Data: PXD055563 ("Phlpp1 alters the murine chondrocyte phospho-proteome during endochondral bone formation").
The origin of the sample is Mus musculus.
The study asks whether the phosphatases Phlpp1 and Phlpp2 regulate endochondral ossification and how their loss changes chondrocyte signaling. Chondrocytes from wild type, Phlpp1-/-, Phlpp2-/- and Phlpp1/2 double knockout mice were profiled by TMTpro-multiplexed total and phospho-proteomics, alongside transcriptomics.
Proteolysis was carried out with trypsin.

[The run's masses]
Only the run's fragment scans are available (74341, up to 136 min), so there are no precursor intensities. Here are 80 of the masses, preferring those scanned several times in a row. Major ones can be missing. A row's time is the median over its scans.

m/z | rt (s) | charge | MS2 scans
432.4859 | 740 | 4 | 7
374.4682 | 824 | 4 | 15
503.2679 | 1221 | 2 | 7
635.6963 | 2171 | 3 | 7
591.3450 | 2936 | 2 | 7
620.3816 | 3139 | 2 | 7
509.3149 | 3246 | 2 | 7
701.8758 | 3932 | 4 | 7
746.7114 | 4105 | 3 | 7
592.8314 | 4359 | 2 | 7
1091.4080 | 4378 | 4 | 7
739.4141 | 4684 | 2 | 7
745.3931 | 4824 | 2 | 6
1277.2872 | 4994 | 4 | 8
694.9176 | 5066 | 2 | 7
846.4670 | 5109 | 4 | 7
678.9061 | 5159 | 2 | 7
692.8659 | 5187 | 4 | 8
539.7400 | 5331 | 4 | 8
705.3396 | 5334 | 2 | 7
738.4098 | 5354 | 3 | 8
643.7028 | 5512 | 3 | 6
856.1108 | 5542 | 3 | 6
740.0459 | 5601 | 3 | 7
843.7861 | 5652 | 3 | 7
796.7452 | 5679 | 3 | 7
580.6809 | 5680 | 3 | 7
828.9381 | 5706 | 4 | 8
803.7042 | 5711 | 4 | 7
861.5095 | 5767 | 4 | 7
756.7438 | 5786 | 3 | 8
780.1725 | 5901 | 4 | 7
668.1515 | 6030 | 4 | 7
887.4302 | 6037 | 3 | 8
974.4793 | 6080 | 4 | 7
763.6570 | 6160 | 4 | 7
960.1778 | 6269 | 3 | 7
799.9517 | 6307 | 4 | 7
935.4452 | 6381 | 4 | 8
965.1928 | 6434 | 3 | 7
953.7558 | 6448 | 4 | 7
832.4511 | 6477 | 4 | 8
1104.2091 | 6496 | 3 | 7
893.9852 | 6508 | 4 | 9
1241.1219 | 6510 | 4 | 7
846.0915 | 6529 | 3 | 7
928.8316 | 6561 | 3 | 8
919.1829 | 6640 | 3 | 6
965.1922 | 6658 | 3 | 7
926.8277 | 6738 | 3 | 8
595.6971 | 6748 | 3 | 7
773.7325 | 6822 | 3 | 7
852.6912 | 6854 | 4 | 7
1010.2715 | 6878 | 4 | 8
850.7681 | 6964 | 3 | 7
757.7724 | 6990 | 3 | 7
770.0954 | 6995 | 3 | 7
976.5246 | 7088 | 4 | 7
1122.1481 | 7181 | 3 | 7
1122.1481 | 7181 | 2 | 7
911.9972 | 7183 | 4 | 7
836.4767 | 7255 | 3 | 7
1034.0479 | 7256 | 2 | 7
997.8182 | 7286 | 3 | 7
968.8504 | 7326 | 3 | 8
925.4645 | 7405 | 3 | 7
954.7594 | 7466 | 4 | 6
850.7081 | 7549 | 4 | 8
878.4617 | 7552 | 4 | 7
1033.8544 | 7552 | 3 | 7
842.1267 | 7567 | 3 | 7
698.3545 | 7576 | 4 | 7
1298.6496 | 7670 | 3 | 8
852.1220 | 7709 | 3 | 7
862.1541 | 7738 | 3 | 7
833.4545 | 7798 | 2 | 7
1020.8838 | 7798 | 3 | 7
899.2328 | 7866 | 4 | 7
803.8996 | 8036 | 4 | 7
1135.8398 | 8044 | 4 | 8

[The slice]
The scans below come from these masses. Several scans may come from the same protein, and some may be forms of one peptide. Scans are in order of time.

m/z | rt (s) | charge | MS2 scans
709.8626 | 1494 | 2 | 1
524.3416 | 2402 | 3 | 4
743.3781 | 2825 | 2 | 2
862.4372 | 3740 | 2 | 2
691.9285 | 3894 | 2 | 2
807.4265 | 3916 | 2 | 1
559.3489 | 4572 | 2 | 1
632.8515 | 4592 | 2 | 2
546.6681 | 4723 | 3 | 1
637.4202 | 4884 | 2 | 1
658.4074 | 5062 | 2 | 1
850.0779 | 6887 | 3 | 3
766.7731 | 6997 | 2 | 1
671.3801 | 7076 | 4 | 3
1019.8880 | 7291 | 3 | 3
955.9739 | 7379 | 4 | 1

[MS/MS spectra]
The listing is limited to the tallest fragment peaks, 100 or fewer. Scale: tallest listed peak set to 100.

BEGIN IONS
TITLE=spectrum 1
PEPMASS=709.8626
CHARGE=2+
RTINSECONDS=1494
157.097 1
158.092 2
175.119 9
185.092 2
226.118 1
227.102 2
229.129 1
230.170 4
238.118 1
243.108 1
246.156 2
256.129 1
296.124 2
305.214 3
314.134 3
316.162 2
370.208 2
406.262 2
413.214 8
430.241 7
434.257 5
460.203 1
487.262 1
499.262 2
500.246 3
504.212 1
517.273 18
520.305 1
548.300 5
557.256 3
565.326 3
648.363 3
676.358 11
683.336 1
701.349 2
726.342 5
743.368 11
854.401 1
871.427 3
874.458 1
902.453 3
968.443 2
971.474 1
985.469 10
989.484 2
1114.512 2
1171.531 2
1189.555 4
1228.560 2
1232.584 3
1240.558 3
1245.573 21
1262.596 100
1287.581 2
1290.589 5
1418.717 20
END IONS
Fragment assignments:
175.119 y1
246.156 y2
430.241 y4
517.273 y5
743.368 y7
871.427 y8
985.469 y9
434.257 b1
548.300 b2
676.358 b3
902.453 b5
989.484 b6
158.092 y1-NH3
229.129 y2-NH3
316.162 y3-NH3
413.214 y4-NH3
499.262 y5-H2O
500.246 y5-NH3
726.342 y7-NH3
854.401 y8-NH3
968.443 y9-NH3
971.474 b6-H2O
406.262 a1
520.305 a2
648.363 a3
874.458 a5
701.349 p-NH3++
1418.717 p
238.118 internal PSA-H2O
256.129 internal PSA
296.124 internal PES-H2O
314.134 internal PES
305.214 cleaved tag
Match: (tmtpro)-ENQPESPSAR (confident, 99%)
From: Ribosomal biogenesis protein LAS1L (Las1l, A2BE28)

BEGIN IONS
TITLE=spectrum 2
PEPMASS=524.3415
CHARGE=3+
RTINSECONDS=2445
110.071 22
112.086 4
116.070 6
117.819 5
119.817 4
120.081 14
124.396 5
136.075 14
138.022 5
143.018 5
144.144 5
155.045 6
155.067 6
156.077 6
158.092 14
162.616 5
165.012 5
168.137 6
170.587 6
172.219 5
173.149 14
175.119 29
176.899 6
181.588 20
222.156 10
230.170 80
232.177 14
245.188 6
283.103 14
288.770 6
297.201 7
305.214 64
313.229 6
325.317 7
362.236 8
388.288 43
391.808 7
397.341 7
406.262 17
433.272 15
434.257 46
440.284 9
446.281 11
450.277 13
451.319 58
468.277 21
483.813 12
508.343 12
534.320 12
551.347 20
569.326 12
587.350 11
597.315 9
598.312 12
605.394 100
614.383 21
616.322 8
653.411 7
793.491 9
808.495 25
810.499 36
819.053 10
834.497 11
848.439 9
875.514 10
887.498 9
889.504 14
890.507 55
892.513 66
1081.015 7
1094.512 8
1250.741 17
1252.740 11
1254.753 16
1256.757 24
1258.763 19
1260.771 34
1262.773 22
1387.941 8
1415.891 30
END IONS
Fragment assignments:
451.319 y1
508.343 y2
605.394 y3
362.236 b1
433.272 b2
534.320 b3
483.813 b4++
305.214 cleaved tag
Match: (tmtpro)-GATK(tmtpro)PGK(tmtpro) (confident, 98%)
From: Pumilio homolog 3 (Pum3, Q8BKS9)

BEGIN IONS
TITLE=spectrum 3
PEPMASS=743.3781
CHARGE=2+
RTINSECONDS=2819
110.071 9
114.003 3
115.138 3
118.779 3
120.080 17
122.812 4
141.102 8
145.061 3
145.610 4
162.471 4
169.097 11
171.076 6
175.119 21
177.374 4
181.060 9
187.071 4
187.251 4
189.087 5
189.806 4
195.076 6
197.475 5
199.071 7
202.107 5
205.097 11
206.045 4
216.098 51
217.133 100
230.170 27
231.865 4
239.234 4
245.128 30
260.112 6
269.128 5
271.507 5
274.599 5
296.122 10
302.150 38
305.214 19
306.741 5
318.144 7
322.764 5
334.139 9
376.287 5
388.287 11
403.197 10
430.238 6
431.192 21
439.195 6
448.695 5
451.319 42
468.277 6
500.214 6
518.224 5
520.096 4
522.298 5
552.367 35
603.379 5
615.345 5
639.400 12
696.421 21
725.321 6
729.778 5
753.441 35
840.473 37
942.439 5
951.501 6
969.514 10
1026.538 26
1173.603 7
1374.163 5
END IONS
Fragment assignments: -
Match: no confident match

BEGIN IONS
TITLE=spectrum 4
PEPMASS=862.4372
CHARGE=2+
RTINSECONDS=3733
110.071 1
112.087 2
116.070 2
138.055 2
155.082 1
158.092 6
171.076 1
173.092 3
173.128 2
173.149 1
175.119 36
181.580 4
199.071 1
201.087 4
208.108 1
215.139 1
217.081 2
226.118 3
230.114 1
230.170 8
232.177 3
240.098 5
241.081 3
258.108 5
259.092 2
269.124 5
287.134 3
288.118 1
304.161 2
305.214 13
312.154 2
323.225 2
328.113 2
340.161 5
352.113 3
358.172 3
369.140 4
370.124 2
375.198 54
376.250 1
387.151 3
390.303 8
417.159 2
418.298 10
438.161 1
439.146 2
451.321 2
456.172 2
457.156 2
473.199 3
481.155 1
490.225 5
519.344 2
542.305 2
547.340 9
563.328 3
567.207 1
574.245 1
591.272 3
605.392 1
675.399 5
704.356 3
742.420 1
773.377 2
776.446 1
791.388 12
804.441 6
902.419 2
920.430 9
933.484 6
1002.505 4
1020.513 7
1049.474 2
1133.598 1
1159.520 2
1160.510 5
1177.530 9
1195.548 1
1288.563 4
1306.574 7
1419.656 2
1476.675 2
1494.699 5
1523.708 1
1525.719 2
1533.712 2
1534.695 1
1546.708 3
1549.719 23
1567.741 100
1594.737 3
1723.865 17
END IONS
Fragment assignments:
175.119 y1
304.161 y2
375.198 y3
490.225 y4
591.272 y5
704.356 y6
791.388 y7
920.430 y8
1049.474 y9
1177.530 y10
1306.574 y11
418.298 b1
547.340 b2
675.399 b3
804.441 b4
933.484 b5
1020.513 b6
1133.598 b7
158.092 y1-NH3
287.134 y2-NH3
358.172 y3-NH3
473.199 y4-NH3
574.245 y5-NH3
773.377 y7-H2O
902.419 y8-H2O
1159.520 y10-H2O
1160.510 y10-NH3
1288.563 y11-H2O
1002.505 b6-H2O
390.303 a1
519.344 a2
776.446 a4
1723.865 p
173.092 internal AE-CO
199.071 internal ES-H2O
201.087 internal AE
215.139 internal LT
217.081 internal ES
230.114 internal EQ-CO
240.098 internal EQ-H2O
241.081 internal EE-H2O
258.108 internal EQ
259.092 internal EE
288.118 internal TDA
369.140 internal EQE-H2O
387.151 internal EQE
417.159 internal TDAE
112.087 imm(R-NH3)
305.214 cleaved tag
Match: (tmtpro)-LEQEESLTDAER (confident, 99%)
From: Tight junction-associated protein 1 (Tjap1, Q9DCD5)

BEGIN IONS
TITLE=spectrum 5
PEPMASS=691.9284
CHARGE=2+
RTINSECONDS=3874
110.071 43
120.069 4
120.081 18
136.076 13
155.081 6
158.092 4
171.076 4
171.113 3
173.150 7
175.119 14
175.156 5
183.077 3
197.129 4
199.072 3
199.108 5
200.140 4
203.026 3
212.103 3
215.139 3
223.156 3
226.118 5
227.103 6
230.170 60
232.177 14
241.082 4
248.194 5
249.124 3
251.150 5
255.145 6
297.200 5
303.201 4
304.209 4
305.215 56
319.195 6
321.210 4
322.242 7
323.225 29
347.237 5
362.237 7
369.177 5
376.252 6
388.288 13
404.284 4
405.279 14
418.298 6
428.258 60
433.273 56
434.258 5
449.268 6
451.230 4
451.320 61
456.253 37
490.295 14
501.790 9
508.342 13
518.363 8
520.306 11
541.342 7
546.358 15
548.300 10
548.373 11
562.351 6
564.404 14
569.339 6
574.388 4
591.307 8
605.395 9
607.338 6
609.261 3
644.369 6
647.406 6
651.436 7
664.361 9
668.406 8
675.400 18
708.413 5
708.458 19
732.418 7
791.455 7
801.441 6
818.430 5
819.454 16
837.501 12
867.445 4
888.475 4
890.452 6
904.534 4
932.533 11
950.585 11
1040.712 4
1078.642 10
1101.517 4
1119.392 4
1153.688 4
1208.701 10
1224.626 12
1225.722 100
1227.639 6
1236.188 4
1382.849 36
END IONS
Fragment assignments:
451.320 y1
564.404 y2
651.436 y3
708.458 y4
837.501 y5
950.585 y6
433.273 b1
546.358 b2
675.400 b3
732.418 b4
819.454 b5
932.533 b6
801.441 b5-H2O
405.279 a1
518.363 a2
647.406 a3
791.455 a5
1382.849 p
305.215 cleaved tag
Match: (tmtpro)-QLEGSLK(tmtpro) (confident, 99%)
From: Ribosomal biogenesis protein LAS1L (Las1l, A2BE28)

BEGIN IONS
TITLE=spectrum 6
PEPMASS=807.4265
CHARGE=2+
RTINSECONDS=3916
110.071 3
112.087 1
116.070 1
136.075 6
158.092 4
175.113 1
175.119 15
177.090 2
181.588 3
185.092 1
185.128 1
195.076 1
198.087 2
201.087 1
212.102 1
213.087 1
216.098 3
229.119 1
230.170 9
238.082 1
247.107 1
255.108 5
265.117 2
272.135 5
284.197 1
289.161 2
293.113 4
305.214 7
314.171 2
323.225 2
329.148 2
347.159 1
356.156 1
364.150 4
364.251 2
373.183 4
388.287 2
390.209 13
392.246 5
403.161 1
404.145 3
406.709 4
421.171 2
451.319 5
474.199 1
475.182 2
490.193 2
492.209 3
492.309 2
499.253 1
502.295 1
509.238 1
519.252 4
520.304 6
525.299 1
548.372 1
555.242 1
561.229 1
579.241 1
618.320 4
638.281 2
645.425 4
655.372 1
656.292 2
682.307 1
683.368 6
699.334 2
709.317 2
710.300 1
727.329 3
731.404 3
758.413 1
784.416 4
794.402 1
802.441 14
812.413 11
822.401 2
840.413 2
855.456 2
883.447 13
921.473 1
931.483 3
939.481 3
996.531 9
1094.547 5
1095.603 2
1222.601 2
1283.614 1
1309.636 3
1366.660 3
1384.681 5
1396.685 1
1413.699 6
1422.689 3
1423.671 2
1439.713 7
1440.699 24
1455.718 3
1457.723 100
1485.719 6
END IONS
Fragment assignments:
175.119 y1
289.161 y2
390.209 y3
519.252 y4
618.320 y5
731.404 y6
802.441 y7
931.483 y8
1094.547 y9
1222.601 y10
392.246 b1
520.304 b2
683.368 b3
812.413 b4
883.447 b5
996.531 b6
1095.603 b7
158.092 y1-NH3
272.135 y2-NH3
373.183 y3-NH3
502.295 b2-H2O
794.402 b4-H2O
364.251 a1
492.309 a2
655.372 a3
784.416 a4
855.456 a5
284.197 internal ALV
314.171 internal EAL
364.150 internal YEA
403.161 internal QYE-H2O
421.171 internal QYE
492.209 internal QYEA
112.087 imm(R-NH3)
136.075 imm(Y)
305.214 cleaved tag
Match: (tmtpro)-SQYEALVETNR (confident, 99%)

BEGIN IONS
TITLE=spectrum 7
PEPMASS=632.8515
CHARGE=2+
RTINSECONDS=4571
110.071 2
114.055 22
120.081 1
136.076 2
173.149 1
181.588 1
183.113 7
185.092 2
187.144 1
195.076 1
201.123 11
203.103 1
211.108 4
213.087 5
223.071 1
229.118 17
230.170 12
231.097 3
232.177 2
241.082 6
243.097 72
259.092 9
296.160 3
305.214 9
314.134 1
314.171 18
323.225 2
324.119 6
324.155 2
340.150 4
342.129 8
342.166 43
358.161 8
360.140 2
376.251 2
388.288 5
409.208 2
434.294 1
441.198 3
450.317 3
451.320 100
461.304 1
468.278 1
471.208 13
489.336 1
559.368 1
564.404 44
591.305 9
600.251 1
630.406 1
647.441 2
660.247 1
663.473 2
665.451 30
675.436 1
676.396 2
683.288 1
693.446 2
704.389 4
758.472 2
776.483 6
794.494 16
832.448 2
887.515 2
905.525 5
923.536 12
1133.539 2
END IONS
Fragment assignments:
451.320 y1
564.404 y2
665.451 y3
794.494 y4
923.536 y5
114.055 b1
243.097 b2
342.166 b3
471.208 b4
600.251 b5
434.294 y1-NH3
647.441 y3-H2O
776.483 y4-H2O
905.525 y5-H2O
324.155 b3-H2O
683.288 b6-H2O
314.171 a3
201.123 internal EV-CO
203.103 internal ET-CO
211.108 internal EV-H2O
213.087 internal ET-H2O
229.118 internal EV
231.097 internal ET
241.082 internal EE-H2O
259.092 internal EE
340.150 internal EVE-H2O
342.129 internal EET-H2O
358.161 internal EVE
360.140 internal EET
305.214 cleaved tag
Match: (ac)-AEVEETLK(tmtpro) (confident, 99%)
From: Dynein light chain roadblock-type 1 (Dynlrb1, P62627)

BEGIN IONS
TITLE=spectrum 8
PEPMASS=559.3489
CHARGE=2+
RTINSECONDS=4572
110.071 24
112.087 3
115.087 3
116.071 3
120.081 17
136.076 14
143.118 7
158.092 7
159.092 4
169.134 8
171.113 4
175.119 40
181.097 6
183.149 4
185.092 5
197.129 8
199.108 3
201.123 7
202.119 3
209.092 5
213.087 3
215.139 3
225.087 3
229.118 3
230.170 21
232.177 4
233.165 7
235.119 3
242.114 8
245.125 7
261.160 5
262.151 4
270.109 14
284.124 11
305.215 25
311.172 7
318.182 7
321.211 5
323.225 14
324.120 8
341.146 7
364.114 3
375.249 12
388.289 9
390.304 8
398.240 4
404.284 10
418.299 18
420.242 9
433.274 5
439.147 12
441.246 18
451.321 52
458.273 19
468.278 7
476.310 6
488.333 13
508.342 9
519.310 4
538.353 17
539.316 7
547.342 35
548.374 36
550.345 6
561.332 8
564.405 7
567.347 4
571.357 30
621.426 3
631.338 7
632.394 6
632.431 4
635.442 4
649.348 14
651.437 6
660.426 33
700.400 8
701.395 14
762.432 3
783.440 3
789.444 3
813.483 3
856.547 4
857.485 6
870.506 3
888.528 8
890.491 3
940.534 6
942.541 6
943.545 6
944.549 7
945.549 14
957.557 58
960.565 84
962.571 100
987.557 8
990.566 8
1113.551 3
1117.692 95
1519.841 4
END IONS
Fragment assignments:
175.119 y1
262.151 y2
458.273 y4
571.357 y5
700.400 y6
418.299 b1
547.342 b2
660.426 b3
856.547 b5
158.092 y1-NH3
245.125 y2-NH3
441.246 y4-NH3
390.304 a1
632.431 a3
550.345 p-H2O++
1117.692 p
112.087 imm(R-NH3)
305.215 cleaved tag
Match: (tmtpro)-LEIPVSR (confident, 99%)
From: Tight junction-associated protein 1 (Tjap1, Q9DCD5)

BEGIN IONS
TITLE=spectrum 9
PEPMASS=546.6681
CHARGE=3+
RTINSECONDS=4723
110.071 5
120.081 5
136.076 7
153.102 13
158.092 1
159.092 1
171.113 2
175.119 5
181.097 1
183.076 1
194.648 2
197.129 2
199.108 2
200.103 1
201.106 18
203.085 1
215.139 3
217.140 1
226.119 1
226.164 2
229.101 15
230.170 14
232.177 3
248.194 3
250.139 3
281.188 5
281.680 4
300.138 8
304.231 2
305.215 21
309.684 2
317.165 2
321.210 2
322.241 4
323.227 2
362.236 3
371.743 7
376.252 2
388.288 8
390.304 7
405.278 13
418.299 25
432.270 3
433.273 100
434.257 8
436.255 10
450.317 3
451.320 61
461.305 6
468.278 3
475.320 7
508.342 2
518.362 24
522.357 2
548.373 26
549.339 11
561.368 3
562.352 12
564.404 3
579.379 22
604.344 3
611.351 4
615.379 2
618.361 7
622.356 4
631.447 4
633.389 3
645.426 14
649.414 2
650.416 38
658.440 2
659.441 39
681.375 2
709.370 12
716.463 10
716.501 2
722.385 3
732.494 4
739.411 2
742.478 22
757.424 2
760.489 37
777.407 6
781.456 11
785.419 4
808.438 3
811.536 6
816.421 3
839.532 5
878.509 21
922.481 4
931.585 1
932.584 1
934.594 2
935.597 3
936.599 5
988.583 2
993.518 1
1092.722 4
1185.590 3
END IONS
Fragment assignments:
451.320 y1
226.164 y1++
579.379 y2
650.416 y3
781.456 y4
878.509 y5
433.273 b1
659.441 b3
760.489 b4
988.583 b6
561.368 y2-H2O
562.352 y2-NH3
281.680 y2-NH3++
633.389 y3-NH3
742.478 b4-H2O
839.532 b5-H2O
405.278 a1
518.362 a2
631.447 a3
732.494 a4
171.113 internal TP-CO
181.097 internal TP-H2O
197.129 internal LT-H2O
199.108 internal TP
200.103 internal AQ
201.106 internal PM-CO
203.085 internal MA
215.139 internal LT
229.101 internal PM
300.138 internal PMA
305.215 cleaved tag
Match: (tmtpro)-QILTPMAQK(tmtpro) (confident, 99%)
From: Pumilio homolog 3 (Pum3, Q8BKS9)
Likely interfering peptide: (tmtpro)-MLC(cam)VNAPPK(tmtpro) (3+, m/z 546.65): y2 548.373, b2 549.339, y3 645.426, b3 709.370, y4 716.463, b4 808.438, b5 922.481, b6 993.518

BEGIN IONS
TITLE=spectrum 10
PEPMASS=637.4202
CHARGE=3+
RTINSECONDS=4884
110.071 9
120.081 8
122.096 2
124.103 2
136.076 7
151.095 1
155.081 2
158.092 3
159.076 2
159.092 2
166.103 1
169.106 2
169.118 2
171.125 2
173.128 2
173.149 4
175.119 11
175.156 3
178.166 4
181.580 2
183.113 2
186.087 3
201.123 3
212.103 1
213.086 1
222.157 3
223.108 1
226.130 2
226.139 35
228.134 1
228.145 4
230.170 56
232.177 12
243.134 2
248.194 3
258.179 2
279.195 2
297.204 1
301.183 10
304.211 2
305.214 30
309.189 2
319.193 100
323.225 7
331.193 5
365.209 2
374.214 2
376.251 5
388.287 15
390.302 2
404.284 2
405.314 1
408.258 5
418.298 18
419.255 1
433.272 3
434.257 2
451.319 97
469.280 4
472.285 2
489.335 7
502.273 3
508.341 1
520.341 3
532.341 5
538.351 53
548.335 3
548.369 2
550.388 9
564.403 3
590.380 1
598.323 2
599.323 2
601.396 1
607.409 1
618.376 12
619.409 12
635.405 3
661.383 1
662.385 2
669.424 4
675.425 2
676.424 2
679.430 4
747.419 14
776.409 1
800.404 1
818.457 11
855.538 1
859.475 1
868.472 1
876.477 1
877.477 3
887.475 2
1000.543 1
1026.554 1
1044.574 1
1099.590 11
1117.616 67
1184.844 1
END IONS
Fragment assignments: -
Match: no peptide assigned

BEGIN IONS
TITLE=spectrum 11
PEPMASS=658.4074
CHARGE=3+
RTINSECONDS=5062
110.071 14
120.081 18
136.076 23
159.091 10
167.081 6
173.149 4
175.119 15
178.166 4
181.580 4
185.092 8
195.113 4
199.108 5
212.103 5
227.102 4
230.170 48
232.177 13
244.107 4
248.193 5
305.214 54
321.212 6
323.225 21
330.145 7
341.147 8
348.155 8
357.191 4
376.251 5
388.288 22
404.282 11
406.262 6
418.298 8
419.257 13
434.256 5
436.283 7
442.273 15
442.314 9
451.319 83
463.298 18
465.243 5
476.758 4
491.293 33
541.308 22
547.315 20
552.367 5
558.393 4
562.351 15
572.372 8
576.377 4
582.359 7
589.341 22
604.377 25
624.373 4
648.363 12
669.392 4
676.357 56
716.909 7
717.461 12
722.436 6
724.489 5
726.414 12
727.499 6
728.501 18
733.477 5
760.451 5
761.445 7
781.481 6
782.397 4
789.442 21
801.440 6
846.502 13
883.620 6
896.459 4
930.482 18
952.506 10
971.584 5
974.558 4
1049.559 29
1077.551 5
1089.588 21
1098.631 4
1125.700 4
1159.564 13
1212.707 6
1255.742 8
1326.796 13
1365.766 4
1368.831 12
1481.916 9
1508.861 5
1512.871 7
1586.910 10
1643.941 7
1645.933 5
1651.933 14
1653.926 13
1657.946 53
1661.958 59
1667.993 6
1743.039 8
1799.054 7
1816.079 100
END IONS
Fragment assignments:
451.319 y1
883.620 y2
442.314 y2++
1255.742 y5
419.257 y5+++
1368.831 y6
1481.916 y7
491.293 b1
604.377 b2
717.461 b3
846.502 b4
974.558 b5
1089.588 b6
761.445 b7++
463.298 a1
576.377 a2
159.091 imm(W)
305.214 cleaved tag
Match: (tmtpro)-WLLEQDK(tmtpro)K(tmtpro) via the M+1 peak (confident, 99%)
From: Pumilio homolog 3 (Pum3, Q8BKS9)

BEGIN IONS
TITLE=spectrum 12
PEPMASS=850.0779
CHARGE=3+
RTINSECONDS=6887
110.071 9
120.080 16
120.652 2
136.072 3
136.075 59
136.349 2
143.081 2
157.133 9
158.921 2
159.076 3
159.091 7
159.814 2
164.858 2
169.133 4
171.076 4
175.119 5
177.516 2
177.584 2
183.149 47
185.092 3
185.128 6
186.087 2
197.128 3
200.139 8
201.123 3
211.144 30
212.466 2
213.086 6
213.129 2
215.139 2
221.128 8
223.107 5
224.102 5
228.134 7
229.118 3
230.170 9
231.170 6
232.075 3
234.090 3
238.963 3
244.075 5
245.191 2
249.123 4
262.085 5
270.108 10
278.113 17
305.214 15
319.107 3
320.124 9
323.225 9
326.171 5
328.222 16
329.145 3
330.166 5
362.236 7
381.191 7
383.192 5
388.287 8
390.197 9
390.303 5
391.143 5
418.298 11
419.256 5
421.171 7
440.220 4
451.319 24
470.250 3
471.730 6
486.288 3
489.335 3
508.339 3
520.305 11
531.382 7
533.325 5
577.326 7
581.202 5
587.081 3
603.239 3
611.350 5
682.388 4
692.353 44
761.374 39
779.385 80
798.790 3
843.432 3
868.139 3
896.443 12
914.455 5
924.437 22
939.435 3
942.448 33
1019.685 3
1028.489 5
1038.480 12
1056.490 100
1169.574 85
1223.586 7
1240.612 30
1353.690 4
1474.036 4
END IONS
Fragment assignments:
231.170 y2
328.222 y3
362.236 b1
419.256 b2
520.305 b3
577.326 b4
692.353 b5
779.385 b6
942.448 b7
1056.490 b8
1169.574 b9
1240.612 b10
1353.690 b11
761.374 b6-H2O
924.437 b7-H2O
1038.480 b8-H2O
1223.586 b10-NH3
914.455 a7
1028.489 a8
157.133 internal LA-CO
159.076 internal GT
183.149 internal PI-CO
185.092 internal DP-CO
185.128 internal LA
200.139 internal NL-CO
211.144 internal PI
213.086 internal DP
221.128 internal TF-CO
228.134 internal NL
232.075 internal AC(cam)
234.090 internal C(cam)T-CO
244.075 internal C(cam)T-H2O
249.123 internal TF
262.085 internal C(cam)T
270.108 internal GDP
278.113 internal YN
319.107 internal SAC(cam)
320.124 internal FGD
326.171 internal DPI
330.166 internal IES
383.192 internal GDPI
421.171 internal TFGD
120.080 imm(F)
136.075 imm(Y)
305.214 cleaved tag
Match: (tmtpro)-GGTGDSYNLAIESAC(cam)TFGDPIV (confident, 99%)
From: Cathepsin Z (Ctsz, Q9WUU7)

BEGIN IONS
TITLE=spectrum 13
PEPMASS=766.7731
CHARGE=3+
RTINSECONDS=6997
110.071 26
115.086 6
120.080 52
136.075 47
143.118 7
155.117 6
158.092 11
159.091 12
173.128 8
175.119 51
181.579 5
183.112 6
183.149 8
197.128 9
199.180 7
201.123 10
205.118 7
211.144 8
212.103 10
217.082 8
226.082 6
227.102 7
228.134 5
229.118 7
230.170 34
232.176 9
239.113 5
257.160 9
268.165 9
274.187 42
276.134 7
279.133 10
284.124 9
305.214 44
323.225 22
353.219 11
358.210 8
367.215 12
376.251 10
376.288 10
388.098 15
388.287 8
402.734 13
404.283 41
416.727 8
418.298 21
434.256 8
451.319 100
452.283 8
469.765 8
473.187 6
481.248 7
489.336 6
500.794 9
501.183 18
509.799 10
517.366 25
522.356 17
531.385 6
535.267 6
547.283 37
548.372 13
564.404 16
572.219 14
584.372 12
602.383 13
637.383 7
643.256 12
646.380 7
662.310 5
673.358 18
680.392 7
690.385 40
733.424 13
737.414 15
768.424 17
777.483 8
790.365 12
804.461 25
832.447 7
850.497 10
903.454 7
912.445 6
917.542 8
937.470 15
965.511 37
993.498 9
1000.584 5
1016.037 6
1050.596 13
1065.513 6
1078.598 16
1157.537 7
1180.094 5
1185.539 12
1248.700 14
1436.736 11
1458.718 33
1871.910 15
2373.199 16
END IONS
Fragment assignments:
451.319 y1
522.356 y2
637.383 y3
768.424 y4
404.283 b1
602.383 b3
733.424 b4
804.461 b5
917.542 b6
584.372 b3-H2O
1000.584 b7-H2O
376.288 a1
305.214 cleaved tag
Match: (tmtpro)-VPTMALTVGVGTVMDAK(tmtpro) (confident, 99%)
From: Glucosamine-6-phosphate deaminase 1 (Gnpda1, O88958)

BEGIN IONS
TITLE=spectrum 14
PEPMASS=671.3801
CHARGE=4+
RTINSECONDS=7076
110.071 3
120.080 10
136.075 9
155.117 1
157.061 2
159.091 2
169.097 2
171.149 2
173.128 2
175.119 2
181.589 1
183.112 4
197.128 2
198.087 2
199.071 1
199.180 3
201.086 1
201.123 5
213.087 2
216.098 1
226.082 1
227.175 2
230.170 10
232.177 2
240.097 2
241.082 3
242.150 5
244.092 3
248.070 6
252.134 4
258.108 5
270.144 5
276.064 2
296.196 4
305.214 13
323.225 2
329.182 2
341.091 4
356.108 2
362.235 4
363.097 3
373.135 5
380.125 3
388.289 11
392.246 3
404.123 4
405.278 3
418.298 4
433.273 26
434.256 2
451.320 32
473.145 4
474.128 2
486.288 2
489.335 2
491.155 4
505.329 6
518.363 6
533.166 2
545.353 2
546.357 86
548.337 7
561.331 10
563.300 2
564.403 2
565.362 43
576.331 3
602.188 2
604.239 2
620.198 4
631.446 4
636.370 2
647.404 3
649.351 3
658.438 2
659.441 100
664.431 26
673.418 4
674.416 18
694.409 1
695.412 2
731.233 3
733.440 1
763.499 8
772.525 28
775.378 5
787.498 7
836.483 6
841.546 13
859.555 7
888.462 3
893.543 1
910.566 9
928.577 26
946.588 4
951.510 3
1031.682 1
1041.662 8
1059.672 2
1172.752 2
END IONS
Fragment assignments:
451.320 y1
565.362 y2
664.431 y3
763.499 y4
362.235 b1
433.273 b2
546.357 b3
659.441 b4
772.525 b5
859.555 b6
946.588 b7
1059.672 b8
1172.752 b9
548.337 y2-NH3
647.404 y3-NH3
841.546 b6-H2O
928.577 b7-H2O
1041.662 b8-H2O
405.278 a2
518.363 a3
631.446 a4
1031.682 a8
173.128 internal LS-CO
183.112 internal LS-H2O
198.087 internal QS-H2O
199.180 internal II-CO
201.123 internal LS
216.098 internal QS
227.175 internal II
240.097 internal QE-H2O
242.150 internal LQ
244.092 internal DQ
248.070 internal SC(cam)
258.108 internal QE
276.064 internal C(cam)D
329.182 internal LQS
363.097 internal SC(cam)D
373.135 internal DQE
404.123 internal C(cam)DQ
491.155 internal QSC(cam)D
533.166 internal C(cam)DQE
305.214 cleaved tag
Match: (tmtpro)-GAIILSSLLQSC(cam)DQEVVNK(tmtpro) (confident, 99%)
From: Pumilio homolog 3 (Pum3, Q8BKS9)

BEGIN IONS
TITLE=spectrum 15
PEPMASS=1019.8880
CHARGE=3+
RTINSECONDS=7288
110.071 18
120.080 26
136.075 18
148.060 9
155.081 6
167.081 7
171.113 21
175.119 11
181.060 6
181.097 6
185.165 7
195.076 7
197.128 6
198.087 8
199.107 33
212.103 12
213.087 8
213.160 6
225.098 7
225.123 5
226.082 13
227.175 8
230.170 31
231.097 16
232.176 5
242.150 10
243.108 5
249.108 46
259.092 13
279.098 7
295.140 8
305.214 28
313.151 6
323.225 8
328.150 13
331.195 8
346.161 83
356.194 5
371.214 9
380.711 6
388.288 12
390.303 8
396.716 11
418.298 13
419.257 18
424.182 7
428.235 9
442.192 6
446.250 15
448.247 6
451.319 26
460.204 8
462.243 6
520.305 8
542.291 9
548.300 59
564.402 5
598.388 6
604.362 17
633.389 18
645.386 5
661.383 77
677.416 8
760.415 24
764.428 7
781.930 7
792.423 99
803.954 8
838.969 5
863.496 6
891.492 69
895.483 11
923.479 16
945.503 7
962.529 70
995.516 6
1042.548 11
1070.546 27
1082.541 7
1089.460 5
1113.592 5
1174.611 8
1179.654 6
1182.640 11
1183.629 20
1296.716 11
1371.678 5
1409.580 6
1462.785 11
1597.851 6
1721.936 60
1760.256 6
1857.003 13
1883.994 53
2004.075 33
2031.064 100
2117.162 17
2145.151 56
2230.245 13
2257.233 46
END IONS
Fragment assignments:
148.060 y1
249.108 y2
346.161 y3
460.204 y4
419.257 b1
548.300 b2
661.383 b3
792.423 b4
891.492 b5
962.529 b6
1174.611 b8
803.954 b9++
1721.936 b10
2145.151 b13
231.097 y2-H2O
328.150 y3-H2O
442.192 y4-H2O
895.483 y8-H2O
945.503 b6-NH3
1042.548 b7-NH3
520.305 a2
633.389 a3
764.428 a4
863.496 a5
2117.162 a13
171.113 internal VA
181.097 internal PT-H2O
185.165 internal IV-CO
199.107 internal PT
212.103 internal NP
213.087 internal PD
213.160 internal IV
227.175 internal LI
242.150 internal IQ
243.108 internal QN
279.098 internal DY
295.140 internal NPT-H2O
313.151 internal NPT
356.194 internal IQN
645.386 internal PDK(tmtpro)
760.415 internal PDK(tmtpro)D
923.479 internal PDK(tmtpro)DY
1070.546 internal PDK(tmtpro)DYF
120.080 imm(F)
136.075 imm(Y)
305.214 cleaved tag
Match: (tmtpro)-NEIMVAPDK(tmtpro)DYFLIVIQNPTE (confident, 99%)
From: Dynein light chain roadblock-type 1 (Dynlrb1, P62627)

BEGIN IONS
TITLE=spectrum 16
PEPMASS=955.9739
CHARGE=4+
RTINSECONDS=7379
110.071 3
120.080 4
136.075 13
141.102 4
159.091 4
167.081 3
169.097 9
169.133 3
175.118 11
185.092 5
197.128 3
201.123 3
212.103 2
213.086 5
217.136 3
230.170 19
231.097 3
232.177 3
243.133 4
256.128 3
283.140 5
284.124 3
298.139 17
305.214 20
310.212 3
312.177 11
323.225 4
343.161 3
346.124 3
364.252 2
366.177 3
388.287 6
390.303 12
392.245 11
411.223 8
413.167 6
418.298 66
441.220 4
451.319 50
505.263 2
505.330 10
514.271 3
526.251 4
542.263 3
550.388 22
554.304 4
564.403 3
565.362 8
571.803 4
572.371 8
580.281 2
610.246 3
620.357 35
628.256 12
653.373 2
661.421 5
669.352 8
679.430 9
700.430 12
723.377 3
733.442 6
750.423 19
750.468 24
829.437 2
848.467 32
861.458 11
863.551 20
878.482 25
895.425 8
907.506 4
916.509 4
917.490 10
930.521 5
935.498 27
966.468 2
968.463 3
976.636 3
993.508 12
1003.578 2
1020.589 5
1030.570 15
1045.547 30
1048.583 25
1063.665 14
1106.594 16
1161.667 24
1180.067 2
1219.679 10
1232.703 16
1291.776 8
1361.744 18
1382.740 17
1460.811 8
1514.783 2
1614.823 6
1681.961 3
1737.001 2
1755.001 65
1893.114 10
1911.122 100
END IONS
Fragment assignments:
175.118 y1
312.177 y2
441.220 y3
554.304 y4
653.373 y5
750.423 y6
878.482 y7
993.508 y8
1106.594 y9
1219.679 y10
1382.740 y11
505.263 y12+++
1614.823 y13
418.298 b1
572.371 b3
700.430 b4
930.521 b6
1045.547 b7
861.458 y7-NH3
390.303 a1
283.140 internal PGQ
284.124 internal DPA
298.139 internal PAE
310.212 internal PVI
343.161 internal LDN
346.124 internal TED
411.223 internal PAEL
413.167 internal EDPA
542.263 internal PAELM
628.256 internal PGQTED
110.071 imm(H)
136.075 imm(Y)
305.214 cleaved tag
Match: (tmtpro)-LPGQTEDPAELMLDNYDTMYLLDQPVIEHR (confident, 99%)
From: Ribosomal biogenesis protein LAS1L (Las1l, A2BE28)

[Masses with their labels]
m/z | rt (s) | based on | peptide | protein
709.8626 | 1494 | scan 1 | (tmtpro)-ENQPESPSAR | Las1l
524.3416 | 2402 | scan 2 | (tmtpro)-GATK(tmtpro)PGK(tmtpro) | Pum3
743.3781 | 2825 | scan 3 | unassigned | -
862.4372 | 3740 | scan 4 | (tmtpro)-LEQEESLTDAER | Tjap1
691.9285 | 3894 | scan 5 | (tmtpro)-QLEGSLK(tmtpro) | Las1l
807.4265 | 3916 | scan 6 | (tmtpro)-SQYEALVETNR | -
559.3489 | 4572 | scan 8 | (tmtpro)-LEIPVSR | Tjap1
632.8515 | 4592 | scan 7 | (ac)-AEVEETLK(tmtpro) | Dynlrb1
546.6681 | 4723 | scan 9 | (tmtpro)-QILTPMAQK(tmtpro) | Pum3
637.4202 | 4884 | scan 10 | unassigned | -
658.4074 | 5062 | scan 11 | (tmtpro)-WLLEQDK(tmtpro)K(tmtpro) via the M+1 peak | Pum3
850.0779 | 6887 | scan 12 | (tmtpro)-GGTGDSYNLAIESAC(cam)TFGDPIV | Ctsz
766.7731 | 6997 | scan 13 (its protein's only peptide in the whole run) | (tmtpro)-VPTMALTVGVGTVMDAK(tmtpro) | Gnpda1 (rests on one peptide)
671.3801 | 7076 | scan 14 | (tmtpro)-GAIILSSLLQSC(cam)DQEVVNK(tmtpro) | Pum3
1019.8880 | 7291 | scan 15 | (tmtpro)-NEIMVAPDK(tmtpro)DYFLIVIQNPTE | Dynlrb1
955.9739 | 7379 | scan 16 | (tmtpro)-LPGQTEDPAELMLDNYDTMYLLDQPVIEHR | Las1l

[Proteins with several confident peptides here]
- Scans 1, 5 and 16: 3 peptides of Ribosomal biogenesis protein LAS1L (Las1l, A2BE28). These scans cover residues 15-24, 173-179 and 696-725 of its 776 residues.
- Scans 2, 9, 11 and 14: 4 peptides of Pumilio homolog 3 (Pum3, Q8BKS9). These scans cover residues 55-61, 310-318, 559-566 and 598-616 of its 647 residues.
- Scans 4 and 8: 2 peptides of Tight junction-associated protein 1 (Tjap1, Q9DCD5). These scans cover residues 23-41 of its 549 residues.
- Scans 7 and 15: 2 peptides of Dynein light chain roadblock-type 1 (Dynlrb1, P62627). These scans cover residues 2-9 and 76-96 of its 96 residues.